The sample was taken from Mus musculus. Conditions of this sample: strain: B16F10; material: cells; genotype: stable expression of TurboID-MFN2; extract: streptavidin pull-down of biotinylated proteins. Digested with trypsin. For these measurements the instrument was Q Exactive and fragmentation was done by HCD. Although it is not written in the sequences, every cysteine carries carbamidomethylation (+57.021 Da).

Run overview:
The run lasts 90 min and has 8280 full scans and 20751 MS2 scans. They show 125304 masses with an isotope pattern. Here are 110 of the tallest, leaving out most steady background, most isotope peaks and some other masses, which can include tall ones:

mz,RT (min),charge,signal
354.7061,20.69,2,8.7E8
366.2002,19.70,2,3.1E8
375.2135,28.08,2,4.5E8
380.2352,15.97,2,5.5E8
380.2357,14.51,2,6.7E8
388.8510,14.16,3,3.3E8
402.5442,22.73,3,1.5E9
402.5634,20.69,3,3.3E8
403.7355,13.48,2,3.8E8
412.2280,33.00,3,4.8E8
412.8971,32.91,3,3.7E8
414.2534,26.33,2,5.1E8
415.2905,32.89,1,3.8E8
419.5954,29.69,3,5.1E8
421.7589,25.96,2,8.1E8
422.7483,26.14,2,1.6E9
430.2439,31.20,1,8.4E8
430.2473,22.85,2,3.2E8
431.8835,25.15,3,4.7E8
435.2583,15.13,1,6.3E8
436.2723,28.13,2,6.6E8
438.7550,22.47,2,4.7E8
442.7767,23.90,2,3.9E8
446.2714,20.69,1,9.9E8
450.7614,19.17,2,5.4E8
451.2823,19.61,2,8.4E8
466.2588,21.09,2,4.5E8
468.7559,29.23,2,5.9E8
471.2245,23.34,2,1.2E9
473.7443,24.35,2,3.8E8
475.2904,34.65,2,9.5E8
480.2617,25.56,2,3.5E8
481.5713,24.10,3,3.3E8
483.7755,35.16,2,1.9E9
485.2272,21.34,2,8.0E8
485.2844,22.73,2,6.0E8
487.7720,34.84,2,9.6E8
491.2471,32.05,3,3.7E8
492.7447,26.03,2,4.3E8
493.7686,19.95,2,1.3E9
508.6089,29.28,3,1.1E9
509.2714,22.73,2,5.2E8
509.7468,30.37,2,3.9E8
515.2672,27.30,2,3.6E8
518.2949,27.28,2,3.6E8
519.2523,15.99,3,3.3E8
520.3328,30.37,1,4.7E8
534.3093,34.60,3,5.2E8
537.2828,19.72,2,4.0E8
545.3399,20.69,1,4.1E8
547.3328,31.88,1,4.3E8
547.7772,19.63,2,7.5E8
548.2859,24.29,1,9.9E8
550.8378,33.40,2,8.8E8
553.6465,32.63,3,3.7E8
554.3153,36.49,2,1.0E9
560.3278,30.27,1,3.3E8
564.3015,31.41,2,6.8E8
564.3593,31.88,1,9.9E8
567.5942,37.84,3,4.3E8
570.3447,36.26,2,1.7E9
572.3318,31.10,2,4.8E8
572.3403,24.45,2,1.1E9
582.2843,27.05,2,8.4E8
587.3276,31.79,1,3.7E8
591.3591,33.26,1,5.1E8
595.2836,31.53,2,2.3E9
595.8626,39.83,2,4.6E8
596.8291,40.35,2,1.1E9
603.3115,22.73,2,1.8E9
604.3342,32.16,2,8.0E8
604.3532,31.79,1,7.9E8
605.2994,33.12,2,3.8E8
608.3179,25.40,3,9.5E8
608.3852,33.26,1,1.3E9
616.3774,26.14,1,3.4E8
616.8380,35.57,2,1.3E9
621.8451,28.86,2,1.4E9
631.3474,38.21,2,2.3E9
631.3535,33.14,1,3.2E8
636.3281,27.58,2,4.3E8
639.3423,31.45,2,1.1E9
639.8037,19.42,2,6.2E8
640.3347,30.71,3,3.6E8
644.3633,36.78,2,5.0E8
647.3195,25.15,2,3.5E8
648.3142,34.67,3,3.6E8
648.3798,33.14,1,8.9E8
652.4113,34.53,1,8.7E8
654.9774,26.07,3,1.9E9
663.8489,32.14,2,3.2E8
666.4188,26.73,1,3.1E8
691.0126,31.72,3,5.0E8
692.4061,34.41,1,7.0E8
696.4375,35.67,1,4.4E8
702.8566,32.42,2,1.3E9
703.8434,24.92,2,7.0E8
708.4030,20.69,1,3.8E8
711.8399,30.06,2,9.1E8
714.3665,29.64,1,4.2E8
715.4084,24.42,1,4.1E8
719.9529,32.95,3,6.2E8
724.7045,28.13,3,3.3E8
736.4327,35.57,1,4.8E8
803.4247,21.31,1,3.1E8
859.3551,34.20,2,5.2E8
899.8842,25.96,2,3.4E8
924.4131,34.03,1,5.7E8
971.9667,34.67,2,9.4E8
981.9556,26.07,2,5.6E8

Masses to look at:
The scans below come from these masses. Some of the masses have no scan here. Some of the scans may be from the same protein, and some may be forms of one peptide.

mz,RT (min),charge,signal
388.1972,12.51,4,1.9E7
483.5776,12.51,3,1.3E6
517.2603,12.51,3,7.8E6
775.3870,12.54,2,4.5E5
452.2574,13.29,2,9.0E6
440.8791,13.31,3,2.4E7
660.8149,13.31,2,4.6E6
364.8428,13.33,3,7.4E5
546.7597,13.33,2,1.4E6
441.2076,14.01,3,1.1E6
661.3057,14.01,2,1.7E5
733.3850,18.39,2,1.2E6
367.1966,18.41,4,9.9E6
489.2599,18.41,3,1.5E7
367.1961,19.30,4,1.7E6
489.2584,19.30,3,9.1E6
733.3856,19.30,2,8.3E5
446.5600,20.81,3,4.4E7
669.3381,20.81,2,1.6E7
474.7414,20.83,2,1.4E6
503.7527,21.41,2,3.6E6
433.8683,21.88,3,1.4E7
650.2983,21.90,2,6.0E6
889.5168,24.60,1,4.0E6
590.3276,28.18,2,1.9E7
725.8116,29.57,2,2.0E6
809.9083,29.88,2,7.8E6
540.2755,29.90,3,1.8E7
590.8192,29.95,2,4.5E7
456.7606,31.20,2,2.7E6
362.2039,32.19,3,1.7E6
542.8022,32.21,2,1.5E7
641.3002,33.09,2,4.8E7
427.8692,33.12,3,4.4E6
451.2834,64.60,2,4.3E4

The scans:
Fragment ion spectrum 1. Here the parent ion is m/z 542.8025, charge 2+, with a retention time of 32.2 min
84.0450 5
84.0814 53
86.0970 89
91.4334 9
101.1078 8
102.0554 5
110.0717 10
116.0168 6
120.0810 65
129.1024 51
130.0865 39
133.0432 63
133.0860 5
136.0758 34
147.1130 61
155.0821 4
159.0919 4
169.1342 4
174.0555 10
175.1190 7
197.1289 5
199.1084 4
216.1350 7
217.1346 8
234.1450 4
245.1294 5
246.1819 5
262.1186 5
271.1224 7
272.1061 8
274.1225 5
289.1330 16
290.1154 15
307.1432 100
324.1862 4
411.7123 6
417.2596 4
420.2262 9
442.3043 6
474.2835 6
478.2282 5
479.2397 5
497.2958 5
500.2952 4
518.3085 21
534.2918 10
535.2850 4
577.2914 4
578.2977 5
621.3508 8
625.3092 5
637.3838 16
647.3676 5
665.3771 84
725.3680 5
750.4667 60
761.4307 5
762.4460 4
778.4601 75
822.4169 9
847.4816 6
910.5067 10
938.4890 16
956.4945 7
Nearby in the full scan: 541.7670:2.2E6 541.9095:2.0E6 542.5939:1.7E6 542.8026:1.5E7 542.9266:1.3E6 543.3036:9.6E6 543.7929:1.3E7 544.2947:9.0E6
Annotation: 147.1130 = y1+; 307.1432 = y2+; 420.2262 = y3+; 417.2596 = b3+; 518.3085 = b4+; 665.3771 = b5+; 778.4601 = b6+; 938.4890 = b7+; 129.1024 = y1-H2O+; 130.0865 = y1-NH3+; 289.1330 = y2-H2O+; 290.1154 = y2-NH3+; 500.2952 = b4-H2O+; 647.3676 = b5-H2O+; 324.1862 = b5-H2O++; 761.4307 = b6-NH3+; 637.3838 = a5+; 750.4667 = a6+; 534.2918 = precursor-NH3++; 274.1225 = internal IC; 84.0814 = imm(K-NH3); 86.0970 = imm(L/I); 101.1078 = imm(K); 120.0810 = imm(F); 133.0432 = imm(C(cam))
Putative peptide: RIFTFICK
P(correct): 99%
Alternative assignments: n/a
From: PTB domain-containing engulfment adapter protein 1 (Gulp1, Q8K2A1)

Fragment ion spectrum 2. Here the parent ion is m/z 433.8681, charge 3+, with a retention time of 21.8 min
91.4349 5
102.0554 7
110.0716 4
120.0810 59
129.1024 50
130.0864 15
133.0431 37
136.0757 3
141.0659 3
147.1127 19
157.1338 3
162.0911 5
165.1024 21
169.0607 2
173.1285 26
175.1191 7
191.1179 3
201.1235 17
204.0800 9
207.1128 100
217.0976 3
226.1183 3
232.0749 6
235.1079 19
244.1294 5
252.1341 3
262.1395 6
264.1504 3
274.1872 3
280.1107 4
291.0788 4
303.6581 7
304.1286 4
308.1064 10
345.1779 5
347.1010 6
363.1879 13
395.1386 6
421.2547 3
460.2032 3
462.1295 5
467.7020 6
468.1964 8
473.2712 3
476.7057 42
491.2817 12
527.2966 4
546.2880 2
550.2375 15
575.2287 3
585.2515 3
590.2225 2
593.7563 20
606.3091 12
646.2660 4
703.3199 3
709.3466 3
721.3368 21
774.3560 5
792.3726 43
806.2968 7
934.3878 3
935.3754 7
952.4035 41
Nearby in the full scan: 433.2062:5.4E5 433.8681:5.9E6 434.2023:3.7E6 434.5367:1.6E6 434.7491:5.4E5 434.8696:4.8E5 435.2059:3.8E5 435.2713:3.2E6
Annotation: 147.1127 = y1+; 262.1395 = y2+; 363.1879 = y3+; 491.2817 = y4+; 606.3091 = y5+; 303.6581 = y5++; 721.3368 = y6+; 792.3726 = y7+; 952.4035 = y8+; 476.7057 = y8++; 550.2375 = y9++; 593.7563 = y10++; 201.1235 = b2+; 129.1024 = y1-H2O+; 130.0864 = y1-NH3+; 244.1294 = y2-H2O+; 345.1779 = y3-H2O+; 473.2712 = y4-H2O+; 703.3199 = y6-H2O+; 774.3560 = y7-H2O+; 934.3878 = y8-H2O+; 935.3754 = y8-NH3+; 467.7020 = y8-H2O++; 468.1964 = y8-NH3++; 460.2032 = b8-H2O++; 173.1285 = a2+; 204.0800 = internal CA-CO; 207.1128 = internal SF-CO; 217.0976 = internal SF-H2O; 232.0749 = internal CA; 235.1079 = internal SF; 280.1107 = internal FC-CO; 308.1064 = internal FC; 347.1010 = internal CAD; 395.1386 = internal SFC; 462.1295 = internal CADD; 120.0810 = imm(F); 133.0431 = imm(C(cam))
Putative peptide: ISFCADDKTDK
P(correct): 99%
Alternative assignments: n/a
From: PTB domain-containing engulfment adapter protein 1 (Gulp1, Q8K2A1)

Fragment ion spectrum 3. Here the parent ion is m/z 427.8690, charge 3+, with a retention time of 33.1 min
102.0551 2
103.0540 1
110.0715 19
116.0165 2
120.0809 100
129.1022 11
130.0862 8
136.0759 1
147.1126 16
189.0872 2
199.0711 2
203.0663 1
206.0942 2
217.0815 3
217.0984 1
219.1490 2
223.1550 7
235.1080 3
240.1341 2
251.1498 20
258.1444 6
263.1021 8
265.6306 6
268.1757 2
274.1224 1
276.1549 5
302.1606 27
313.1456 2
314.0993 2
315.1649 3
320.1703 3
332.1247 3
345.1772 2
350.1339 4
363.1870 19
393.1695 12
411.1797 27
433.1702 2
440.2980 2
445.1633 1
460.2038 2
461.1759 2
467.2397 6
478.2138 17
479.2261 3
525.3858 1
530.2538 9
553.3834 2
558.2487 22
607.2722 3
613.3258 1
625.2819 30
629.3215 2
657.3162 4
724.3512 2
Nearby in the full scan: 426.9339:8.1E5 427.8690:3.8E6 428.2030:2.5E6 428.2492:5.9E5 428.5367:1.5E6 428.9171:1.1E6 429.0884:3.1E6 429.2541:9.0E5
Annotation: 147.1126 = y1+; 276.1549 = y2+; 363.1870 = y3+; 478.2138 = y4+; 625.2819 = y5+; 313.1456 = y5++; 724.3512 = y6+; 251.1498 = b2+; 411.1797 = b3+; 206.0942 = b3++; 558.2487 = b4+; 657.3162 = b5+; 129.1022 = y1-H2O+; 130.0862 = y1-NH3+; 258.1444 = y2-H2O+; 345.1772 = y3-H2O+; 460.2038 = y4-H2O+; 607.2722 = y5-H2O+; 393.1695 = b3-H2O+; 223.1550 = a2+; 530.2538 = a4+; 629.3215 = a5+; 189.0872 = internal SE-CO; 199.0711 = internal SE-H2O; 203.0663 = internal DS; 217.0815 = internal SE; 235.1080 = internal FD-CO; 263.1021 = internal FD; 274.1224 = internal LC; 332.1247 = internal FDS-H2O; 350.1339 = internal FDS; 102.0551 = imm(E); 110.0715 = imm(H); 120.0809 = imm(F)
Putative peptide: HLCFVFDSEK
P(correct): 99%
Alternative assignments: n/a
From: PTB domain-containing engulfment adapter protein 1 (Gulp1, Q8K2A1)

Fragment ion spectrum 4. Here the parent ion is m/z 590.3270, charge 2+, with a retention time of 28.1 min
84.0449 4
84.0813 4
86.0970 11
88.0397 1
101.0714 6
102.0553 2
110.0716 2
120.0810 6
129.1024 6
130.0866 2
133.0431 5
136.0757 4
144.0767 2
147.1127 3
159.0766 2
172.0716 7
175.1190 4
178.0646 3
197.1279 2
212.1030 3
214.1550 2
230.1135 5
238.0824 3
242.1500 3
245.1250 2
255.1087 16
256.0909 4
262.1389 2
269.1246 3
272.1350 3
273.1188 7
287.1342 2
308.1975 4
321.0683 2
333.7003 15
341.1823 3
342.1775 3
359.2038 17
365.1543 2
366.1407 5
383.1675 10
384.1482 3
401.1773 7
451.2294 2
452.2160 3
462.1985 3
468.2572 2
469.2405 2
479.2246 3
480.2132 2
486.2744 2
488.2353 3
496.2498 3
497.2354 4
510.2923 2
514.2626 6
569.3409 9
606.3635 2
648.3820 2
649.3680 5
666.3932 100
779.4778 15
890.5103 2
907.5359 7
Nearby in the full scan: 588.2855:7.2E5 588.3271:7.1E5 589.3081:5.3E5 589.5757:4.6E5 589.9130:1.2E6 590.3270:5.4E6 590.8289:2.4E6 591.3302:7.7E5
Annotation: 175.1190 = y1+; 359.2038 = y3+; 569.3409 = y5+; 666.3932 = y6+; 333.7003 = y6++; 779.4778 = y7+; 907.5359 = y8+; 172.0716 = b2+; 273.1188 = b3+; 401.1773 = b4+; 514.2626 = b5+; 342.1775 = y3-NH3+; 648.3820 = y6-H2O+; 649.3680 = y6-NH3+; 890.5103 = y8-NH3+; 255.1087 = b3-H2O+; 256.0909 = b3-NH3+; 383.1675 = b4-H2O+; 384.1482 = b4-NH3+; 496.2498 = b5-H2O+; 497.2354 = b5-NH3+; 144.0767 = a2+; 245.1250 = a3+; 159.0766 = internal GT; 212.1030 = internal TQ-H2O; 214.1550 = internal QL-CO; 230.1135 = internal TQ; 242.1500 = internal QL; 269.1246 = internal GTQ-H2O; 287.1342 = internal GTQ; 308.1975 = internal LPP; 84.0449 = imm(Q-NH3); 86.0970 = imm(L/I); 101.0714 = imm(Q)
Putative peptide: NGTQLPPIPSR
P(correct): 99%
Alternative assignments: n/a
From: PTB domain-containing engulfment adapter protein 1 (Gulp1, Q8K2A1)

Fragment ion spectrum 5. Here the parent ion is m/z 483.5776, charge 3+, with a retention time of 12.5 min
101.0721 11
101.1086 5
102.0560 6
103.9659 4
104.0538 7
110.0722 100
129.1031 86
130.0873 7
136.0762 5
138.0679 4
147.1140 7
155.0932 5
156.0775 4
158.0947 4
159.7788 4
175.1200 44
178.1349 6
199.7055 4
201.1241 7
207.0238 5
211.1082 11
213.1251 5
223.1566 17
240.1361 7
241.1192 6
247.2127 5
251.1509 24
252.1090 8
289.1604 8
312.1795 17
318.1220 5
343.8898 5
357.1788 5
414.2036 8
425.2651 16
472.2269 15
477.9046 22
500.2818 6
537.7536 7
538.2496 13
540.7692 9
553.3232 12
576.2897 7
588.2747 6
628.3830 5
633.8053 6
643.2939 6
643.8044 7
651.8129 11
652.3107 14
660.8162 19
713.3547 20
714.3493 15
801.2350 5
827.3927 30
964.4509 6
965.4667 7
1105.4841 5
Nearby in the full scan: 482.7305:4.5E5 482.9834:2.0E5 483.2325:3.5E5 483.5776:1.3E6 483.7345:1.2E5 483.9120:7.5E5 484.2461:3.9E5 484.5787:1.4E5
Annotation: 175.1200 = y1+; 312.1795 = y2+; 425.2651 = y3+; 553.3232 = y4+; 713.3547 = y5+; 357.1788 = y5++; 827.3927 = y6+; 414.2036 = y6++; 964.4509 = y7+; 660.8162 = y10++; 158.0947 = y1-NH3+; 538.2496 = y8-NH3++; 651.8129 = y10-H2O++; 652.3107 = y10-NH3++; 240.1361 = b2-H2O+; 241.1192 = b2-NH3+; 101.1086 = a1+; 477.9046 = precursor-NH3+++; 223.1566 = internal LH-CO; 251.1509 = internal LH; 252.1090 = internal HN; 101.0721 = imm(Q); 102.0560 = imm(E); 110.0722 = imm(H)
Putative peptide: KEVQHNCQLHR
P(correct): 99%
Alternative assignments: n/a
From: PTB domain-containing engulfment adapter protein 1 (Gulp1, Q8K2A1)

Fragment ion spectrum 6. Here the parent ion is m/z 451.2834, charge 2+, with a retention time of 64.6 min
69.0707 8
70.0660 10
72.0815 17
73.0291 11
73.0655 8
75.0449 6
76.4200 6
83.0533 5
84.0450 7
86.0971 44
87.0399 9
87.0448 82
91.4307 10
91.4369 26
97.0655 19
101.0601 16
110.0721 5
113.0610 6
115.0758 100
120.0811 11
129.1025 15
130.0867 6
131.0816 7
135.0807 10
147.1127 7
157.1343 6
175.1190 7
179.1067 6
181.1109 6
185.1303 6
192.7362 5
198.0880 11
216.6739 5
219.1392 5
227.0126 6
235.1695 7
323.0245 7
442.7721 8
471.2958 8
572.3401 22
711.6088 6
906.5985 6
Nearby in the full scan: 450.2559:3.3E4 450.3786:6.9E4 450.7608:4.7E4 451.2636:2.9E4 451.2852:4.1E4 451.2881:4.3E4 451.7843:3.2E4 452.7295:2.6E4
Annotation: -
Putative peptide: no reliable match

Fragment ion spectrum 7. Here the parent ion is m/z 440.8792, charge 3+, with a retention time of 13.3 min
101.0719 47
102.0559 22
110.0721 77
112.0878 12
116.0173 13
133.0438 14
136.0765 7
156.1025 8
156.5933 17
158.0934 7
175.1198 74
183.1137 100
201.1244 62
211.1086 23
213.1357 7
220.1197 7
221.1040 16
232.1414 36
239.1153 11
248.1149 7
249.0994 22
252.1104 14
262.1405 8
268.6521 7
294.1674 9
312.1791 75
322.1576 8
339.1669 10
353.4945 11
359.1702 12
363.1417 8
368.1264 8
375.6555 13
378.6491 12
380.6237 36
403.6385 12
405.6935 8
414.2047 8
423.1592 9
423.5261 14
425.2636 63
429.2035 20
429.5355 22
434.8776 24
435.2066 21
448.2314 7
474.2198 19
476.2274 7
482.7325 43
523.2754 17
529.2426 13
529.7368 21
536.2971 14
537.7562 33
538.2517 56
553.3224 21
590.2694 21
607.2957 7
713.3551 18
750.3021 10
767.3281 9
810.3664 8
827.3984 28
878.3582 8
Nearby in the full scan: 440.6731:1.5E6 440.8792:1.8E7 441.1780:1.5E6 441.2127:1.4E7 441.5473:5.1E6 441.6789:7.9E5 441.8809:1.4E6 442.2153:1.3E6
Relative to scan 5, this peptide measures about 128.10 Da lighter. Recurring here: that scan's y1+, y2+, y3+, y4+, y5+, y6+ and y6++.
Annotation: 175.1198 = y1+; 312.1791 = y2+; 156.5933 = y2++; 425.2636 = y3+; 213.1357 = y3++; 553.3224 = y4+; 713.3551 = y5+; 827.3984 = y6+; 414.2047 = y6++; 482.7325 = y7++; 322.1576 = y7+++; 158.0934 = y1-NH3+; 294.1674 = y2-H2O+; 536.2971 = y4-NH3+; 268.6521 = y4-NH3++; 810.3664 = y6-NH3+; 405.6935 = y6-NH3++; 474.2198 = y7-NH3++; 538.2517 = y8-NH3++; 211.1086 = b2-H2O+; 339.1669 = b3-H2O+; 476.2274 = b4-H2O+; 590.2694 = b5-H2O+; 750.3021 = b6-H2O+; 375.6555 = b6-H2O++; 878.3582 = b7-H2O+; 102.0559 = a1+; 201.1244 = a2+; 434.8776 = precursor-H2O+++; 435.2066 = precursor-NH3+++; 252.1104 = internal HN; 101.0719 = imm(Q); 110.0721 = imm(H); 112.0878 = imm(R-NH3); 133.0438 = imm(C(cam))
Putative peptide: EVQHNCQLHR
P(correct): 99%
Alternative assignments: n/a
From: PTB domain-containing engulfment adapter protein 1 (Gulp1, Q8K2A1)

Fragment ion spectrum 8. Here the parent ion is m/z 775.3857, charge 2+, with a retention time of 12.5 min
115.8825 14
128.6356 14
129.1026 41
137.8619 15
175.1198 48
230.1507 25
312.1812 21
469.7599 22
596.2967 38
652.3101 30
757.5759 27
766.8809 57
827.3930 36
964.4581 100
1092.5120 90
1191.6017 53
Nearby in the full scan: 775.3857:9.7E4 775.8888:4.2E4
Against scan 5, this peptide measures about 101.05 Da heavier. The two peak together, so the shorter may have broken off the longer in the ion source. The peaks in common include that scan's y1+, y2+, y6+ and y7+.
Annotation: 175.1198 = y1+; 312.1812 = y2+; 827.3930 = y6+; 964.4581 = y7+; 1092.5120 = y8+; 1191.6017 = y9+; 596.2967 = y9++; 230.1507 = b2+; 652.3101 = y10-NH3++; 766.8809 = precursor-NH3++
Putative peptide: TKEVQHNCQLHR
P(correct): 99%
Alternative assignments: n/a
From: PTB domain-containing engulfment adapter protein 1 (Gulp1, Q8K2A1)

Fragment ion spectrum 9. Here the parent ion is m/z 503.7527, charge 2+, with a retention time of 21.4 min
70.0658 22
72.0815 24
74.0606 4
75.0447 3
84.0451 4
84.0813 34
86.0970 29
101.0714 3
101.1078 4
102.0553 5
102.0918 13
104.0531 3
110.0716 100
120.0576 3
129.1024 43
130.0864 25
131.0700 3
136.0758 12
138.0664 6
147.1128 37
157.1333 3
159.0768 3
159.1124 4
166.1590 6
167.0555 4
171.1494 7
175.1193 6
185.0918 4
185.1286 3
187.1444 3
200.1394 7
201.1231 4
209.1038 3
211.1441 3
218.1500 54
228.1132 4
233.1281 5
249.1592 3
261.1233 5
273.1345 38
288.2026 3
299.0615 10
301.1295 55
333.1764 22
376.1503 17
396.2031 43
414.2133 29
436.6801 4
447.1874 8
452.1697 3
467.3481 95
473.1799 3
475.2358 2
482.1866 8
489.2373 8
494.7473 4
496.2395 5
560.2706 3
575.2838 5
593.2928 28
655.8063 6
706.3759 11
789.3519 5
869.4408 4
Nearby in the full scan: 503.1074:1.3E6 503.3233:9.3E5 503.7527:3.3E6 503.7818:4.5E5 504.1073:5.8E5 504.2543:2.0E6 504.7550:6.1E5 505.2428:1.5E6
Annotation: 147.1128 = y1+; 218.1500 = y2+; 333.1764 = y3+; 496.2395 = y4+; 593.2928 = y5+; 706.3759 = y6+; 869.4408 = y7+; 301.1295 = b2+; 414.2133 = b3+; 789.3519 = b6+; 129.1024 = y1-H2O+; 130.0864 = y1-NH3+; 200.1394 = y2-H2O+; 201.1231 = y2-NH3+; 396.2031 = b3-H2O+; 273.1345 = a2+; 494.7473 = precursor-H2O++; 211.1441 = internal IP; 233.1281 = internal PY-CO; 261.1233 = internal PY; 376.1503 = internal PYN[Deamidated]; 447.1874 = internal PYN[Deamidated]A; 489.2373 = internal IPYN[Deamidated]; 70.0658 = imm(P); 84.0813 = imm(K-NH3); 86.0970 = imm(L/I); 101.1078 = imm(K); 110.0716 = imm(H); 136.0758 = imm(Y)
Putative peptide: HYIPYN[Deamidated]AK
P(correct): 99%
Alternative assignments: n/a
From: PTB domain-containing engulfment adapter protein 1 (Gulp1, Q8K2A1)

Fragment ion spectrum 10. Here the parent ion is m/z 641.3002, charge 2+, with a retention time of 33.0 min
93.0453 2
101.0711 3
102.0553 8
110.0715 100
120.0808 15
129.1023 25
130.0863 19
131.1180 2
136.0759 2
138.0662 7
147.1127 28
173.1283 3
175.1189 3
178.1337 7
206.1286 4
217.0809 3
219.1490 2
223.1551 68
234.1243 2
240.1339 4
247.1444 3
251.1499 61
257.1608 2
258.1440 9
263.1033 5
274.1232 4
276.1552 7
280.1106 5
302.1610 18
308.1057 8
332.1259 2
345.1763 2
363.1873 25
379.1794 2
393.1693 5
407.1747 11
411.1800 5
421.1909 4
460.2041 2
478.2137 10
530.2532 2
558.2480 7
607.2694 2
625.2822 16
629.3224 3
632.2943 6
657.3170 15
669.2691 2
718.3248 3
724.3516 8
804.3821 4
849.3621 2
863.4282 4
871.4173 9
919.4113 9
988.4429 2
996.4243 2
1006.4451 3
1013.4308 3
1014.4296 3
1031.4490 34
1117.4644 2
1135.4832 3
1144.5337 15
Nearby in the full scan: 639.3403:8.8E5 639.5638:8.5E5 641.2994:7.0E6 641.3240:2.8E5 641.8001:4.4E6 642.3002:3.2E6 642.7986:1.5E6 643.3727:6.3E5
Same neutral mass as scan 3, in a different charge state and at about the same time. Shared peaks include that scan's b4+, b5+, y1+, y2+, y3+, y4+, y5+ and y6+.
Annotation: 147.1127 = y1+; 276.1552 = y2+; 363.1873 = y3+; 478.2137 = y4+; 625.2822 = y5+; 724.3516 = y6+; 871.4173 = y7+; 1031.4490 = y8+; 1144.5337 = y9+; 251.1499 = b2+; 411.1800 = b3+; 558.2480 = b4+; 657.3170 = b5+; 804.3821 = b6+; 919.4113 = b7+; 1006.4451 = b8+; 1135.4832 = b9+; 129.1023 = y1-H2O+; 130.0863 = y1-NH3+; 258.1440 = y2-H2O+; 345.1763 = y3-H2O+; 460.2041 = y4-H2O+; 607.2694 = y5-H2O+; 1013.4308 = y8-H2O+; 1014.4296 = y8-NH3+; 393.1693 = b3-H2O+; 223.1551 = a2+; 530.2532 = a4+; 629.3224 = a5+; 632.2943 = precursor-H2O++; 217.0809 = internal SE; 219.1490 = internal FV-CO; 247.1444 = internal FV; 263.1033 = internal FD; 274.1232 = internal LC; 280.1106 = internal CF-CO; 308.1057 = internal CF; 407.1747 = internal CFV; 421.1909 = internal LCF; 102.0553 = imm(E); 110.0715 = imm(H); 120.0808 = imm(F)
Putative peptide: HLCFVFDSEK
P(correct): 99%
Alternative assignments: n/a
From: PTB domain-containing engulfment adapter protein 1 (Gulp1, Q8K2A1)

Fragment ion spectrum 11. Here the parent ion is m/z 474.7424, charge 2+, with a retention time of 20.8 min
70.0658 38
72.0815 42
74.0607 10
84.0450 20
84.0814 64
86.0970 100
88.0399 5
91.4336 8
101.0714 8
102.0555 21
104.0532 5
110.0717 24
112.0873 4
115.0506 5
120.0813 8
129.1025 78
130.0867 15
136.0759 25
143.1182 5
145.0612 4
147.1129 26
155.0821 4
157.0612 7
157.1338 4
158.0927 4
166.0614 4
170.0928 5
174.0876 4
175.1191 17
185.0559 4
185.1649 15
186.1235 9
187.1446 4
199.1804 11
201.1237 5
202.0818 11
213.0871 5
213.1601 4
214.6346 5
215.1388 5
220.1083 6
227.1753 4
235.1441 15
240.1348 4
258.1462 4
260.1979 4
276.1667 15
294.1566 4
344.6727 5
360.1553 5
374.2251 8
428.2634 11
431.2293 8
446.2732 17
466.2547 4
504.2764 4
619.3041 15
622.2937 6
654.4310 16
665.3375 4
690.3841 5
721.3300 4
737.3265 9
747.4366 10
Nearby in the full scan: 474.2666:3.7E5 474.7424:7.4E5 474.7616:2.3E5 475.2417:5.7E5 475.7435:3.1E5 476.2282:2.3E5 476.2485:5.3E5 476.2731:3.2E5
Annotation: 175.1191 = y1+; 276.1667 = y2+; 504.2764 = y4+; 619.3041 = y5+; 431.2293 = y8++; 145.0612 = b2+; 202.0818 = b3+; 158.0927 = y1-NH3+; 174.0876 = a3+; 72.0815 = imm(V); 74.0607 = imm(T); 84.0450 = imm(E-H2O); 84.0814 = imm(K-NH3); 88.0399 = imm(D); 102.0555 = imm(E); 112.0873 = imm(R-NH3)
Putative peptide: SGGKDVETR
P(correct): 90%
Alternative assignments: n/a
From: PTB domain-containing engulfment adapter protein 1 (Gulp1, Q8K2A1)

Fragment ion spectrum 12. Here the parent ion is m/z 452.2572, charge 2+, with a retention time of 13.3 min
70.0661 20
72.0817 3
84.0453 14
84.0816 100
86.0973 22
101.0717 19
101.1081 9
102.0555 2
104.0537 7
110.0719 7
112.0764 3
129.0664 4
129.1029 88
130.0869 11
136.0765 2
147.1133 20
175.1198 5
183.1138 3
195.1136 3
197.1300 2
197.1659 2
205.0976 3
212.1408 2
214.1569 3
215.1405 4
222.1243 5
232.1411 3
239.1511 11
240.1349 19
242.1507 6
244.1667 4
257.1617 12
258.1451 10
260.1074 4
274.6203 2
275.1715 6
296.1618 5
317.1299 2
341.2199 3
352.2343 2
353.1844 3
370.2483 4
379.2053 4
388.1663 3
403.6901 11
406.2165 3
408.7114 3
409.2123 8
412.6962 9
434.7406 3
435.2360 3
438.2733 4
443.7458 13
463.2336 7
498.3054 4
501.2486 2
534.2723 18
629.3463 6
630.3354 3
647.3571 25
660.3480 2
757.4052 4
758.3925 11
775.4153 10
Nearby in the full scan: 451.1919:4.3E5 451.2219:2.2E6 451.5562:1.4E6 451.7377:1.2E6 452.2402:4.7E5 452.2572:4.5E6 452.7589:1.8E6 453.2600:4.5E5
Annotation: 147.1133 = y1+; 275.1715 = y2+; 406.2165 = y3+; 463.2336 = y4+; 534.2723 = y5+; 647.3571 = y6+; 775.4153 = y7+; 257.1617 = b2+; 370.2483 = b3+; 498.3054 = b5+; 629.3463 = b6+; 757.4052 = b7+; 379.2053 = b7++; 129.1029 = y1-H2O+; 130.0869 = y1-NH3+; 258.1451 = y2-NH3+; 630.3354 = y6-NH3+; 758.3925 = y7-NH3+; 239.1511 = b2-H2O+; 240.1349 = b2-NH3+; 352.2343 = b3-H2O+; 212.1408 = b4-H2O++; 101.1081 = a1+; 443.7458 = precursor-NH3++; 242.1507 = internal IAG; 260.1074 = internal AGM; 317.1299 = internal GMQ; 388.1663 = internal AGMQ; 84.0453 = imm(Q-NH3); 84.0816 = imm(K-NH3); 86.0973 = imm(L/I); 101.0717 = imm(Q); 104.0537 = imm(M)
Putative peptide: KQIAGMQK
P(correct): 99%
Alternative assignments: n/a
From: PTB domain-containing engulfment adapter protein 1 (Gulp1, Q8K2A1)

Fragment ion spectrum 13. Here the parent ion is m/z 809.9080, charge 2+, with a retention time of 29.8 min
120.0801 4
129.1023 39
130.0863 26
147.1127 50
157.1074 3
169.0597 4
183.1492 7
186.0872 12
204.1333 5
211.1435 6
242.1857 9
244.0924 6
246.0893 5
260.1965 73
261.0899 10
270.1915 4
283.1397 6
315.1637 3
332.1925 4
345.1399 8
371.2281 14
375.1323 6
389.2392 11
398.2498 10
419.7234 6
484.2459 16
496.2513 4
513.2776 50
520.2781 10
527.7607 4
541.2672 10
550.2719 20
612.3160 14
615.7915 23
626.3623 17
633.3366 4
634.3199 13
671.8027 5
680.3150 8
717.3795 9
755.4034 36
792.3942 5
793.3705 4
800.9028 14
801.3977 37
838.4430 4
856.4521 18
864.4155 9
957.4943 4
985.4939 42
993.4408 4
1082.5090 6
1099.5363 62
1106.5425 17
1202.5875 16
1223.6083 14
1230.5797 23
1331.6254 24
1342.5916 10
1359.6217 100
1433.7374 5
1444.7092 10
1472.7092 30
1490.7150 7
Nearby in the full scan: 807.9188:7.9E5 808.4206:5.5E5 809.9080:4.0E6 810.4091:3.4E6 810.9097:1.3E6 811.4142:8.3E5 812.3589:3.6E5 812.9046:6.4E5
Annotation: 147.1127 = y1+; 260.1965 = y2+; 389.2392 = y3+; 520.2781 = y4+; 634.3199 = y5+; 864.4155 = y7+; 1106.5425 = y9+; 270.1915 = b2+; 398.2498 = b3+; 513.2776 = b4+; 626.3623 = b5+; 755.4034 = b6+; 856.4521 = b7+; 985.4939 = b8+; 1099.5363 = b9+; 550.2719 = b9++; 1230.5797 = b10+; 615.7915 = b10++; 1359.6217 = b11+; 680.3150 = b11++; 1472.7092 = b12+; 129.1023 = y1-H2O+; 130.0863 = y1-NH3+; 242.1857 = y2-H2O+; 371.2281 = y3-H2O+; 1331.6254 = y11-H2O+; 1444.7092 = y12-H2O+; 496.2513 = b4-NH3+; 838.4430 = b7-H2O+; 419.7234 = b7-H2O++; 484.2459 = b8-H2O++; 1082.5090 = b9-NH3+; 541.2672 = b9-H2O++; 1342.5916 = b11-NH3+; 671.8027 = b11-NH3++; 957.4943 = a8+; 1202.5875 = a10+; 800.9028 = precursor-H2O++; 801.3977 = precursor-NH3++; 244.0924 = internal QD; 246.0893 = internal NM; 261.0899 = internal ME; 345.1399 = internal TEN; 375.1323 = internal ENM
Putative peptide: RIQDLETENMELK
P(correct): 99%
Alternative assignments: n/a
From: PTB domain-containing engulfment adapter protein 1 (Gulp1, Q8K2A1)

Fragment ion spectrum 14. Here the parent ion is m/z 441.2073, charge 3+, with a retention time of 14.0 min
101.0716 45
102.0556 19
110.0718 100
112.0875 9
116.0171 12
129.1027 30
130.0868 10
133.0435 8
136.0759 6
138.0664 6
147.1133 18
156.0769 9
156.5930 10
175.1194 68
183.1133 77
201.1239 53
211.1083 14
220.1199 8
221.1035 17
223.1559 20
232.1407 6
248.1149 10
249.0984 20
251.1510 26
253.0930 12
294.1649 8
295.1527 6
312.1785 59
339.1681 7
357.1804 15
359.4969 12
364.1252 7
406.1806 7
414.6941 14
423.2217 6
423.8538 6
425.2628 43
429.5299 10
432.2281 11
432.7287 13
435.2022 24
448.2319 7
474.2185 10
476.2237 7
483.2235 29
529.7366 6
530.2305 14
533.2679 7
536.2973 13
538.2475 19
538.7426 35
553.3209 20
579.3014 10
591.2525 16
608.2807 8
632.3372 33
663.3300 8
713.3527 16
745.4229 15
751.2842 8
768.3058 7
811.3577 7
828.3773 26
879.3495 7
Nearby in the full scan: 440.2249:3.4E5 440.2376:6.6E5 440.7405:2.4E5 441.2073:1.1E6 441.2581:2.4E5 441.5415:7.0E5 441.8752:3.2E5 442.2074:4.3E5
Against scan 7, this peptide measures about 0.98 Da heavier. Shared peaks include that scan's y1+, y2+, y2++, y3+, y4+ and y5+. Moved by the same mass, divided by the ion's charge: that scan's y6+ to 828.3773, y6++ to 414.6941, y7++ to 483.2235.
Annotation: 175.1194 = y1+; 312.1785 = y2+; 156.5930 = y2++; 425.2628 = y3+; 553.3209 = y4+; 713.3527 = y5+; 828.3773 = y6+; 414.6941 = y6++; 483.2235 = y7++; 357.1804 = b3+; 295.1527 = y2-NH3+; 536.2973 = y4-NH3+; 811.3577 = y6-NH3+; 406.1806 = y6-NH3++; 538.7426 = y8-NH3++; 211.1083 = b2-H2O+; 339.1681 = b3-H2O+; 476.2237 = b4-H2O+; 591.2525 = b5-H2O+; 751.2842 = b6-H2O+; 879.3495 = b7-H2O+; 102.0556 = a1+; 201.1239 = a2+; 435.2022 = precursor-H2O+++; 223.1559 = internal LH-CO; 251.1510 = internal LH; 253.0930 = internal HN[Deamidated]; 101.0716 = imm(Q); 110.0718 = imm(H); 112.0875 = imm(R-NH3); 133.0435 = imm(C(cam))
Putative peptide: EVQHN[Deamidated]CQLHR
P(correct): 99%
Alternative assignments: n/a
From: PTB domain-containing engulfment adapter protein 1 (Gulp1, Q8K2A1)

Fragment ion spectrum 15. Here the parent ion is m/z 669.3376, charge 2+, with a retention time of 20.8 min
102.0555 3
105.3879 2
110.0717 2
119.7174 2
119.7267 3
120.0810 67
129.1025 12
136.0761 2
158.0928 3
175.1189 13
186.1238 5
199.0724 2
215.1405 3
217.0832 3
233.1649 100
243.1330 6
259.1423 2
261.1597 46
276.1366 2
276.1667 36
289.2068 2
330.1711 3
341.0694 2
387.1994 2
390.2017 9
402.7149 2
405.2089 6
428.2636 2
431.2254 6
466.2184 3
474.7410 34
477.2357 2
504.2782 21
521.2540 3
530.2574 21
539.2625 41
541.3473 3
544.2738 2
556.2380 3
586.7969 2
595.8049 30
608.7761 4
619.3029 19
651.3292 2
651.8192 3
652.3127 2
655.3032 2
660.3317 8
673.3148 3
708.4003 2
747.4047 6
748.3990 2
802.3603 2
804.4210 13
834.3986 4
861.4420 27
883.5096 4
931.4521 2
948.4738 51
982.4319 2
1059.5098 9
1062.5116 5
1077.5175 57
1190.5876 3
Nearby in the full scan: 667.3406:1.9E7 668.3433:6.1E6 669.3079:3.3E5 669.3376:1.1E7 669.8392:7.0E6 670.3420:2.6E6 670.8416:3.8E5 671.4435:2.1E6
Against scan 11, this peptide measures about 389.19 Da heavier. The two peak together, so the shorter may have broken off the longer in the ion source. Recurring here: scan 11's y1+, y2+, y4+, y5+ and y8++.
Annotation: 175.1189 = y1+; 276.1667 = y2+; 405.2089 = y3+; 504.2782 = y4+; 619.3029 = y5+; 747.4047 = y6+; 804.4210 = y7+; 402.7149 = y7++; 861.4420 = y8+; 431.2254 = y8++; 948.4738 = y9+; 474.7410 = y9++; 1077.5175 = y10+; 539.2625 = y10++; 595.8049 = y11++; 261.1597 = b2+; 390.2017 = b3+; 477.2357 = b4+; 834.3986 = b8+; 1062.5116 = b10+; 158.0928 = y1-NH3+; 259.1423 = y2-NH3+; 387.1994 = y3-H2O+; 931.4521 = y9-NH3+; 1059.5098 = y10-H2O+; 530.2574 = y10-H2O++; 586.7969 = y11-H2O++; 233.1649 = a2+; 660.3317 = precursor-H2O++; 186.1238 = internal GK; 199.0724 = internal ES-H2O; 215.1405 = internal LE-CO; 217.0832 = internal ES; 243.1330 = internal LE; 102.0555 = imm(E); 120.0810 = imm(F)
Putative peptide: FLESGGKDVETR
P(correct): 99%
Alternative assignments: n/a
From: PTB domain-containing engulfment adapter protein 1 (Gulp1, Q8K2A1)

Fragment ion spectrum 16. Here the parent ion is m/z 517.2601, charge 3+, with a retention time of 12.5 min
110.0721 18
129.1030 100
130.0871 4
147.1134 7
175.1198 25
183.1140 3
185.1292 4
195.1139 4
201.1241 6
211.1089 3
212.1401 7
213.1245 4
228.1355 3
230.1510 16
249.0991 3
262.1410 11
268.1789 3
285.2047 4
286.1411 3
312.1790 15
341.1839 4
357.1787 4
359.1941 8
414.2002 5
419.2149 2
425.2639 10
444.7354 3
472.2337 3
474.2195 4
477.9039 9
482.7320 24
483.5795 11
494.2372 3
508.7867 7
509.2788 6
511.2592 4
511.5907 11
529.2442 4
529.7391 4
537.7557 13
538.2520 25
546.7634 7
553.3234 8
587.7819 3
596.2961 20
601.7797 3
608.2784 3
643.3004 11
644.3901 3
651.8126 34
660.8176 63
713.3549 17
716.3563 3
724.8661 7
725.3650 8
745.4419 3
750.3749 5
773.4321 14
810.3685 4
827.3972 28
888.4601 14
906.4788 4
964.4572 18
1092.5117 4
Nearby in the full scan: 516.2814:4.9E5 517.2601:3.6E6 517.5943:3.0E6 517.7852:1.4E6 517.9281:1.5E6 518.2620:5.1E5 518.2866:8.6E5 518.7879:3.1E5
The same neutral mass as scan 8, in a different charge state and at about the same time. Recurring here: that scan's b2+, y1+, y2+, y6+, y7+, y8+ and y9++.
Annotation: 175.1198 = y1+; 312.1790 = y2+; 425.2639 = y3+; 553.3234 = y4+; 713.3549 = y5+; 357.1787 = y5++; 827.3972 = y6+; 414.2002 = y6++; 964.4572 = y7+; 482.7320 = y7++; 1092.5117 = y8+; 546.7634 = y8++; 596.2961 = y9++; 660.8176 = y10++; 724.8661 = y11++; 483.5795 = y11+++; 230.1510 = b2+; 359.1941 = b3+; 419.2149 = b7++; 810.3685 = y6-NH3+; 474.2195 = y7-NH3++; 538.2520 = y8-NH3++; 587.7819 = y9-NH3++; 651.8126 = y10-H2O++; 716.3563 = y11-NH3++; 212.1401 = b2-H2O+; 213.1245 = b2-NH3+; 341.1839 = b3-H2O+; 511.2592 = precursor-H2O+++; 511.5907 = precursor-NH3+++; 228.1355 = internal VQ; 494.2372 = internal EVQH; 110.0721 = imm(H); 725.3650 = y11++ isotope
Putative peptide: TKEVQHNCQLHR
P(correct): 99%
Alternative assignments: n/a
From: PTB domain-containing engulfment adapter protein 1 (Gulp1, Q8K2A1)

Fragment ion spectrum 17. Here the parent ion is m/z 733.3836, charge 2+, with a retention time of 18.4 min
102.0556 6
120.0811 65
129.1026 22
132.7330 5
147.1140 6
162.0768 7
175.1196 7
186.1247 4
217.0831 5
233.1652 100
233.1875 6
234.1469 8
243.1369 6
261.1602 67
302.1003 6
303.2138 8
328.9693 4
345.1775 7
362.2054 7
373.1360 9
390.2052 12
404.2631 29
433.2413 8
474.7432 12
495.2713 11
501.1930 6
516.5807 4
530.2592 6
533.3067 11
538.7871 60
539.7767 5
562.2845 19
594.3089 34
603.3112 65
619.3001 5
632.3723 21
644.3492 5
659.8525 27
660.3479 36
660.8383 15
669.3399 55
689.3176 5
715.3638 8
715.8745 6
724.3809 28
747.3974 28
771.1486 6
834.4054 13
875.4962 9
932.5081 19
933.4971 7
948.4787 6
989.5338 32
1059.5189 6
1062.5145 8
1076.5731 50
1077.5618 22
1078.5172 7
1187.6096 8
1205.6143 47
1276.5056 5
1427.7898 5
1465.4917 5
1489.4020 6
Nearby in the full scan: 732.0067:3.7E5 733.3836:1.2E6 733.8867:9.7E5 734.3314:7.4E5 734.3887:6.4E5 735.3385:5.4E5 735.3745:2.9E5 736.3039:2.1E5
Compared with scan 15, this peptide measures about 128.09 Da heavier. Shared peaks include scan 15's b2+, b3+, b8+ and b10+. Moved by the same mass: that scan's y1+ to 303.2138 (y2+ here), y2+ to 404.2631 (y3+ here), y3+ to 533.3067 (y4+ here), y4+ to 632.3723 (y5+ here), y5+ to 747.3974 (y6+ here).
Annotation: 147.1140 = y1+; 303.2138 = y2+; 404.2631 = y3+; 533.3067 = y4+; 632.3723 = y5+; 747.3974 = y6+; 875.4962 = y7+; 932.5081 = y8+; 989.5338 = y9+; 495.2713 = y9++; 1076.5731 = y10+; 538.7871 = y10++; 1205.6143 = y11+; 603.3112 = y11++; 659.8525 = y12++; 261.1602 = b2+; 390.2052 = b3+; 834.4054 = b8+; 1062.5145 = b10+; 129.1026 = y1-H2O+; 1187.6096 = y11-H2O+; 594.3089 = y11-H2O++; 233.1652 = a2+; 362.2054 = a3+; 724.3809 = precursor-H2O++; 186.1247 = internal GK; 217.0831 = internal ES; 102.0556 = imm(E); 120.0811 = imm(F); 660.3479 = y12++ isotope
Putative peptide: FLESGGKDVETRK
P(correct): 99%
Alternative assignments: n/a
From: PTB domain-containing engulfment adapter protein 1 (Gulp1, Q8K2A1)

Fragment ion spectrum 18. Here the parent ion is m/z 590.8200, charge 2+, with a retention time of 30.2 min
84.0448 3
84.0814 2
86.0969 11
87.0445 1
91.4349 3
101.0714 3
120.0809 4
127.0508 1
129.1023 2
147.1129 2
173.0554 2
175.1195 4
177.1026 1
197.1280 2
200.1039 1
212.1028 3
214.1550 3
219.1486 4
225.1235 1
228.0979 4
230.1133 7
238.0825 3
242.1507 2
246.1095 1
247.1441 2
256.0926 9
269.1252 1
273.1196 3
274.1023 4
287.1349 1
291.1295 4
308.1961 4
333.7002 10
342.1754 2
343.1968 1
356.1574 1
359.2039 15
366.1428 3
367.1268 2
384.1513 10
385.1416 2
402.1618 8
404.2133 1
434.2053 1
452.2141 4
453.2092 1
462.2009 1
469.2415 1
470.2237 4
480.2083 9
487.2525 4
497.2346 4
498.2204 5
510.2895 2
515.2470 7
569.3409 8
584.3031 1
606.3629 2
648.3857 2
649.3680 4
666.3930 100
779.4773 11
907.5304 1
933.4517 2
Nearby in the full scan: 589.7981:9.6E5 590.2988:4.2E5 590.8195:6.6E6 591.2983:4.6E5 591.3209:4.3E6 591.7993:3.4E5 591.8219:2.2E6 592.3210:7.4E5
Against scan 4, the neutral mass is about 0.99 Da heavier. Shared peaks include that scan's y1+, y3+, y5+, y6+, y6++, y7+ and y8+. Moved by the same mass: scan 4's b2+ to 173.0554, b3+ to 274.1023, b4+ to 402.1618, b5+ to 515.2470.
Annotation: 175.1195 = y1+; 359.2039 = y3+; 569.3409 = y5+; 666.3930 = y6+; 333.7002 = y6++; 779.4773 = y7+; 907.5304 = y8+; 173.0554 = b2+; 274.1023 = b3+; 402.1618 = b4+; 515.2470 = b5+; 342.1754 = y3-NH3+; 648.3857 = y6-H2O+; 649.3680 = y6-NH3+; 256.0926 = b3-H2O+; 384.1513 = b4-H2O+; 497.2346 = b5-H2O+; 498.2204 = b5-NH3+; 246.1095 = a3+; 487.2525 = a5+; 212.1028 = internal TQ-H2O; 214.1550 = internal QL-CO; 230.1133 = internal TQ; 242.1507 = internal QL; 269.1252 = internal GTQ-H2O; 287.1349 = internal GTQ; 308.1961 = internal LPP; 343.1968 = internal TQL; 84.0448 = imm(Q-NH3); 86.0969 = imm(L/I); 101.0714 = imm(Q)
Putative peptide: N[Deamidated]GTQLPPIPSR
P(correct): 98%
Alternative assignments: n/a
From: PTB domain-containing engulfment adapter protein 1 (Gulp1, Q8K2A1)

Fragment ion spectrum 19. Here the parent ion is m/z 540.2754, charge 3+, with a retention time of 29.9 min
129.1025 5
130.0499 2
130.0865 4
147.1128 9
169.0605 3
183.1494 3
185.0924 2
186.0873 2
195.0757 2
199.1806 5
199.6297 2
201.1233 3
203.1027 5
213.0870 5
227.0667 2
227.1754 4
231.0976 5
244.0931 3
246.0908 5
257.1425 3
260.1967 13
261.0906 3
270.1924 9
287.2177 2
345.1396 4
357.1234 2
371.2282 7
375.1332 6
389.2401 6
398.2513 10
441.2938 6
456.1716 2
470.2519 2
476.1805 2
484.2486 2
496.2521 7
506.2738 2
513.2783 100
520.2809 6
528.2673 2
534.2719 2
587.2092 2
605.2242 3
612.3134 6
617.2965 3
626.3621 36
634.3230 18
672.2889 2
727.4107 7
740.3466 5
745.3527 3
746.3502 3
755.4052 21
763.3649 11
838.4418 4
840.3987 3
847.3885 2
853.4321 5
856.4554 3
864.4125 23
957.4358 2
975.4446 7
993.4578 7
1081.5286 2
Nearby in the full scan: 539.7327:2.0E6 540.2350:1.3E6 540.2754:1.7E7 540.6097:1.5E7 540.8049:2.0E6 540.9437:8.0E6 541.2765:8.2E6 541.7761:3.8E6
Same neutral mass as scan 13, in a different charge state and at about the same time. Recurring here: that scan's b6+, b7+, y1+, y2+, y3+, y4+, y5+ and y7+.
Annotation: 147.1128 = y1+; 260.1967 = y2+; 389.2401 = y3+; 520.2809 = y4+; 634.3230 = y5+; 763.3649 = y6+; 864.4125 = y7+; 993.4578 = y8+; 270.1924 = b2+; 398.2513 = b3+; 199.6297 = b3++; 513.2783 = b4+; 257.1425 = b4++; 626.3621 = b5+; 755.4052 = b6+; 856.4554 = b7+; 129.1025 = y1-H2O+; 130.0865 = y1-NH3+; 371.2282 = y3-H2O+; 617.2965 = y5-NH3+; 745.3527 = y6-H2O+; 847.3885 = y7-NH3+; 975.4446 = y8-H2O+; 496.2521 = b4-NH3+; 838.4418 = b7-H2O+; 484.2486 = b8-H2O++; 1081.5286 = b9-H2O+; 727.4107 = a6+; 534.2719 = precursor-H2O+++; 203.1027 = internal ET-CO; 213.0870 = internal ET-H2O; 231.0976 = internal ET; 244.0931 = internal QD; 246.0908 = internal NM; 261.0906 = internal ME; 345.1396 = internal TEN; 357.1234 = internal ENM-H2O; 375.1332 = internal ENM; 476.1805 = internal TENM
Putative peptide: RIQDLETENMELK
P(correct): 99%
Alternative assignments: n/a
From: PTB domain-containing engulfment adapter protein 1 (Gulp1, Q8K2A1)

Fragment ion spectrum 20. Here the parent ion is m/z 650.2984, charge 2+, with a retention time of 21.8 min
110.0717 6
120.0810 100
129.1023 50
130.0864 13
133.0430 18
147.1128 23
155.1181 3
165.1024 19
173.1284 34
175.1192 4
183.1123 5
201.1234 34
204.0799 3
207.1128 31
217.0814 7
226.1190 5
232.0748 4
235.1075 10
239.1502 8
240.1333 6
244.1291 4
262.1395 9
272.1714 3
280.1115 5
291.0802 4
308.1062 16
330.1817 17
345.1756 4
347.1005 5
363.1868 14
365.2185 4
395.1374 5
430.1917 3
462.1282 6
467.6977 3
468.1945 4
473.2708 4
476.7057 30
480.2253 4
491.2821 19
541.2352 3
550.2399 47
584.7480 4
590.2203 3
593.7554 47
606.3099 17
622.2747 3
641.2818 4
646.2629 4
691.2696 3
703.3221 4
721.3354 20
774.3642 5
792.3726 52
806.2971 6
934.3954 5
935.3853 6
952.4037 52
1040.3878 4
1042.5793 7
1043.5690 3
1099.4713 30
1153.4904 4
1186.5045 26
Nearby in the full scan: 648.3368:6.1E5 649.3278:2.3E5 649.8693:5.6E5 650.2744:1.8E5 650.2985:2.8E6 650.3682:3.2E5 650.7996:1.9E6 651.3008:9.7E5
The same neutral mass as scan 2, at another charge and at about the same time. Recurring here: that scan's y4+, y5+, y6+, y7+, y8+, y8++, y9++ and y10++.
Annotation: 147.1128 = y1+; 262.1395 = y2+; 363.1868 = y3+; 491.2821 = y4+; 606.3099 = y5+; 721.3354 = y6+; 792.3726 = y7+; 952.4037 = y8+; 476.7057 = y8++; 1099.4713 = y9+; 550.2399 = y9++; 1186.5045 = y10+; 593.7554 = y10++; 201.1234 = b2+; 1153.4904 = b10+; 129.1023 = y1-H2O+; 130.0864 = y1-NH3+; 244.1291 = y2-H2O+; 345.1756 = y3-H2O+; 473.2708 = y4-H2O+; 703.3221 = y6-H2O+; 774.3642 = y7-H2O+; 934.3954 = y8-H2O+; 935.3853 = y8-NH3+; 467.6977 = y8-H2O++; 468.1945 = y8-NH3++; 541.2352 = y9-H2O++; 584.7480 = y10-H2O++; 183.1123 = b2-H2O+; 330.1817 = b3-H2O+; 173.1284 = a2+; 204.0799 = internal CA-CO; 207.1128 = internal SF-CO; 217.0814 = internal TD; 232.0748 = internal CA; 235.1075 = internal SF; 280.1115 = internal FC-CO; 308.1062 = internal FC; 347.1005 = internal CAD; 395.1374 = internal SFC; 430.1917 = internal ADDK; 462.1282 = internal CADD; 120.0810 = imm(F); 133.0430 = imm(C(cam))
Putative peptide: ISFCADDKTDK
P(correct): 99%
Alternative assignments: n/a
From: PTB domain-containing engulfment adapter protein 1 (Gulp1, Q8K2A1)

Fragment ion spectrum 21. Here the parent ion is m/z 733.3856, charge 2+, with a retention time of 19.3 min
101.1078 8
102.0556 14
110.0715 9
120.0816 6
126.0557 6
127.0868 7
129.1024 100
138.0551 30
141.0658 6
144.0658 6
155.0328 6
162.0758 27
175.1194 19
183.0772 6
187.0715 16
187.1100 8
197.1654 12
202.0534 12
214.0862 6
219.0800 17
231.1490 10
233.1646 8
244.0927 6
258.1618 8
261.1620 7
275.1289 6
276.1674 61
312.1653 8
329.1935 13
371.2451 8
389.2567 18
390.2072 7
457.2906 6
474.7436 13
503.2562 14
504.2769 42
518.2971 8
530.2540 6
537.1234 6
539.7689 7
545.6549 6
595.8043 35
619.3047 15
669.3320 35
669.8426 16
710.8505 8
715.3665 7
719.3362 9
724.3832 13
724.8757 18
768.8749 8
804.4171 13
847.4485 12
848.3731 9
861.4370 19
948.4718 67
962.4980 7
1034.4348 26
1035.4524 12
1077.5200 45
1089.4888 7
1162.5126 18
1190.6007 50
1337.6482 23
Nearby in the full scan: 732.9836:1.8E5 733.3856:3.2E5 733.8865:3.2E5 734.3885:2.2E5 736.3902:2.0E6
Relative to scan 15, this peptide measures about 128.10 Da heavier. The peaks in common include scan 15's y1+, y4+, y5+, y7+, y8+, y9+, y9++ and y10+. Moved by the same mass: that scan's b2+ to 389.2567 (b3+ here), b3+ to 518.2971 (b4+ here), b8+ to 962.4980 (b9+ here), b10+ to 1190.6007 (b11+ here).
Annotation: 175.1194 = y1+; 504.2769 = y4+; 619.3047 = y5+; 804.4171 = y7+; 861.4370 = y8+; 948.4718 = y9+; 474.7436 = y9++; 1077.5200 = y10+; 1337.6482 = y12+; 669.3320 = y12++; 276.1674 = b2+; 389.2567 = b3+; 518.2971 = b4+; 962.4980 = b9+; 1190.6007 = b11+; 595.8043 = b11++; 530.2540 = y10-H2O++; 258.1618 = b2-H2O+; 371.2451 = b3-H2O+; 101.1078 = a1+; 724.3832 = precursor-H2O++; 724.8757 = precursor-NH3++; 102.0556 = imm(E); 120.0816 = imm(F)
Putative peptide: KFLESGGKDVETR
P(correct): 99%
Alternative assignments: n/a
From: PTB domain-containing engulfment adapter protein 1 (Gulp1, Q8K2A1)

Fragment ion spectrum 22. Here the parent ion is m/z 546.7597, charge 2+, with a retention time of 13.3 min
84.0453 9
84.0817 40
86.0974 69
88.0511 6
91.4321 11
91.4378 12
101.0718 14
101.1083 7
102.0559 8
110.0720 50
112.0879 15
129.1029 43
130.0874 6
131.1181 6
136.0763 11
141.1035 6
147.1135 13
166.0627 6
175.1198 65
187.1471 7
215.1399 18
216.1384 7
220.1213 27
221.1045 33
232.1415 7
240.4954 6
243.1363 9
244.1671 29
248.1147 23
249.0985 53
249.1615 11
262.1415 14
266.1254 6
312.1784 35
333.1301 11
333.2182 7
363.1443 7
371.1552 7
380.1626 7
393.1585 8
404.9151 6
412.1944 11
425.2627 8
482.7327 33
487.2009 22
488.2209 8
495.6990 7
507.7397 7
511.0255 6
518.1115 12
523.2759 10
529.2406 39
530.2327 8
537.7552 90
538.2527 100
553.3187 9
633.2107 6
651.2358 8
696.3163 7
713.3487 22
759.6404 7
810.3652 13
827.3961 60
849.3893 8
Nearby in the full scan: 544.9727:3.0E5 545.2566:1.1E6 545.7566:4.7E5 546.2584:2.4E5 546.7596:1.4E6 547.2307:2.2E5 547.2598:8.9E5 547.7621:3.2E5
Relative to scan 7, the neutral mass is about 228.11 Da lighter. The two peak together, so the shorter may have broken off the longer in the ion source. Recurring here: that scan's y1+, y2+, y3+, y4+, y5+, y6+ and y7++.
Annotation: 175.1198 = y1+; 312.1784 = y2+; 425.2627 = y3+; 553.3187 = y4+; 713.3487 = y5+; 827.3961 = y6+; 482.7327 = y7++; 266.1254 = b2+; 380.1626 = b3+; 696.3163 = y5-NH3+; 810.3652 = y6-NH3+; 248.1147 = b2-H2O+; 249.0985 = b2-NH3+; 363.1443 = b3-NH3+; 651.2358 = b5-NH3+; 101.0718 = a1+; 537.7552 = precursor-H2O++; 538.2527 = precursor-NH3++; 84.0453 = imm(Q-NH3); 86.0974 = imm(L/I); 110.0720 = imm(H); 112.0879 = imm(R-NH3)
Putative peptide: QHNCQLHR
P(correct): 99%
Alternative assignments: n/a
From: PTB domain-containing engulfment adapter protein 1 (Gulp1, Q8K2A1)

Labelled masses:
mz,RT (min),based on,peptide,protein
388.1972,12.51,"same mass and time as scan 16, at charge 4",TKEVQHNCQLHR,Gulp1
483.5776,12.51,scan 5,KEVQHNCQLHR,Gulp1
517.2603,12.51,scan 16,TKEVQHNCQLHR,Gulp1
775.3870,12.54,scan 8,TKEVQHNCQLHR,Gulp1
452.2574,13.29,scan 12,KQIAGMQK,Gulp1
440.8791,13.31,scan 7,EVQHNCQLHR,Gulp1
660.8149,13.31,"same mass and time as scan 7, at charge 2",EVQHNCQLHR,Gulp1
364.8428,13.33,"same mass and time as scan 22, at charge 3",QHNCQLHR,Gulp1
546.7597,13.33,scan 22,QHNCQLHR,Gulp1
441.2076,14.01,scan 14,EVQHN[Deamidated]CQLHR,Gulp1
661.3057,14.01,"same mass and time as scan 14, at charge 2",EVQHN[Deamidated]CQLHR,Gulp1
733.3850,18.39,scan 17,FLESGGKDVETRK,Gulp1
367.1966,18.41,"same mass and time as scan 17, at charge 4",FLESGGKDVETRK,Gulp1
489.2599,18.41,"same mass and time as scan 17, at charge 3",FLESGGKDVETRK,Gulp1
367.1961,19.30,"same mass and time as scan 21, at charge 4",KFLESGGKDVETR,Gulp1
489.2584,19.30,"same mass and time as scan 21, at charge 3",KFLESGGKDVETR,Gulp1
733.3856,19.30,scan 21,KFLESGGKDVETR,Gulp1
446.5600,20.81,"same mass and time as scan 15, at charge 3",FLESGGKDVETR,Gulp1
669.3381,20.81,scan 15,FLESGGKDVETR,Gulp1
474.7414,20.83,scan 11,SGGKDVETR,Gulp1
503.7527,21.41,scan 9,HYIPYN[Deamidated]AK,Gulp1
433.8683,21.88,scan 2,ISFCADDKTDK,Gulp1
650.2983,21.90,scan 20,ISFCADDKTDK,Gulp1
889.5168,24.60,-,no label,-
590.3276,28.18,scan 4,NGTQLPPIPSR,Gulp1
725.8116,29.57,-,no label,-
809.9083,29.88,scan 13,RIQDLETENMELK,Gulp1
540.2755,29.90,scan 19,RIQDLETENMELK,Gulp1
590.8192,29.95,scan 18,N[Deamidated]GTQLPPIPSR,Gulp1
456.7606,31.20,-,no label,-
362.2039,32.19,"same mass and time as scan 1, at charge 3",RIFTFICK,Gulp1
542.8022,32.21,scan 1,RIFTFICK,Gulp1
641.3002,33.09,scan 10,HLCFVFDSEK,Gulp1
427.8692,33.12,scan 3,HLCFVFDSEK,Gulp1
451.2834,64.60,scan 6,no label,-

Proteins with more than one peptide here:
- Scans 1, 2, 3, 4, 5, 7, 8, 9, 10, 11, 12, 13, 14, 15, 16, 17, 18, 19, 20, 21 and 22: 15 peptides of PTB domain-containing engulfment adapter protein 1 (Gulp1, Q8K2A1). These scans cover residues 23-30, 86-116, 123-132, 151-184 and 235-245 of its 304 residues.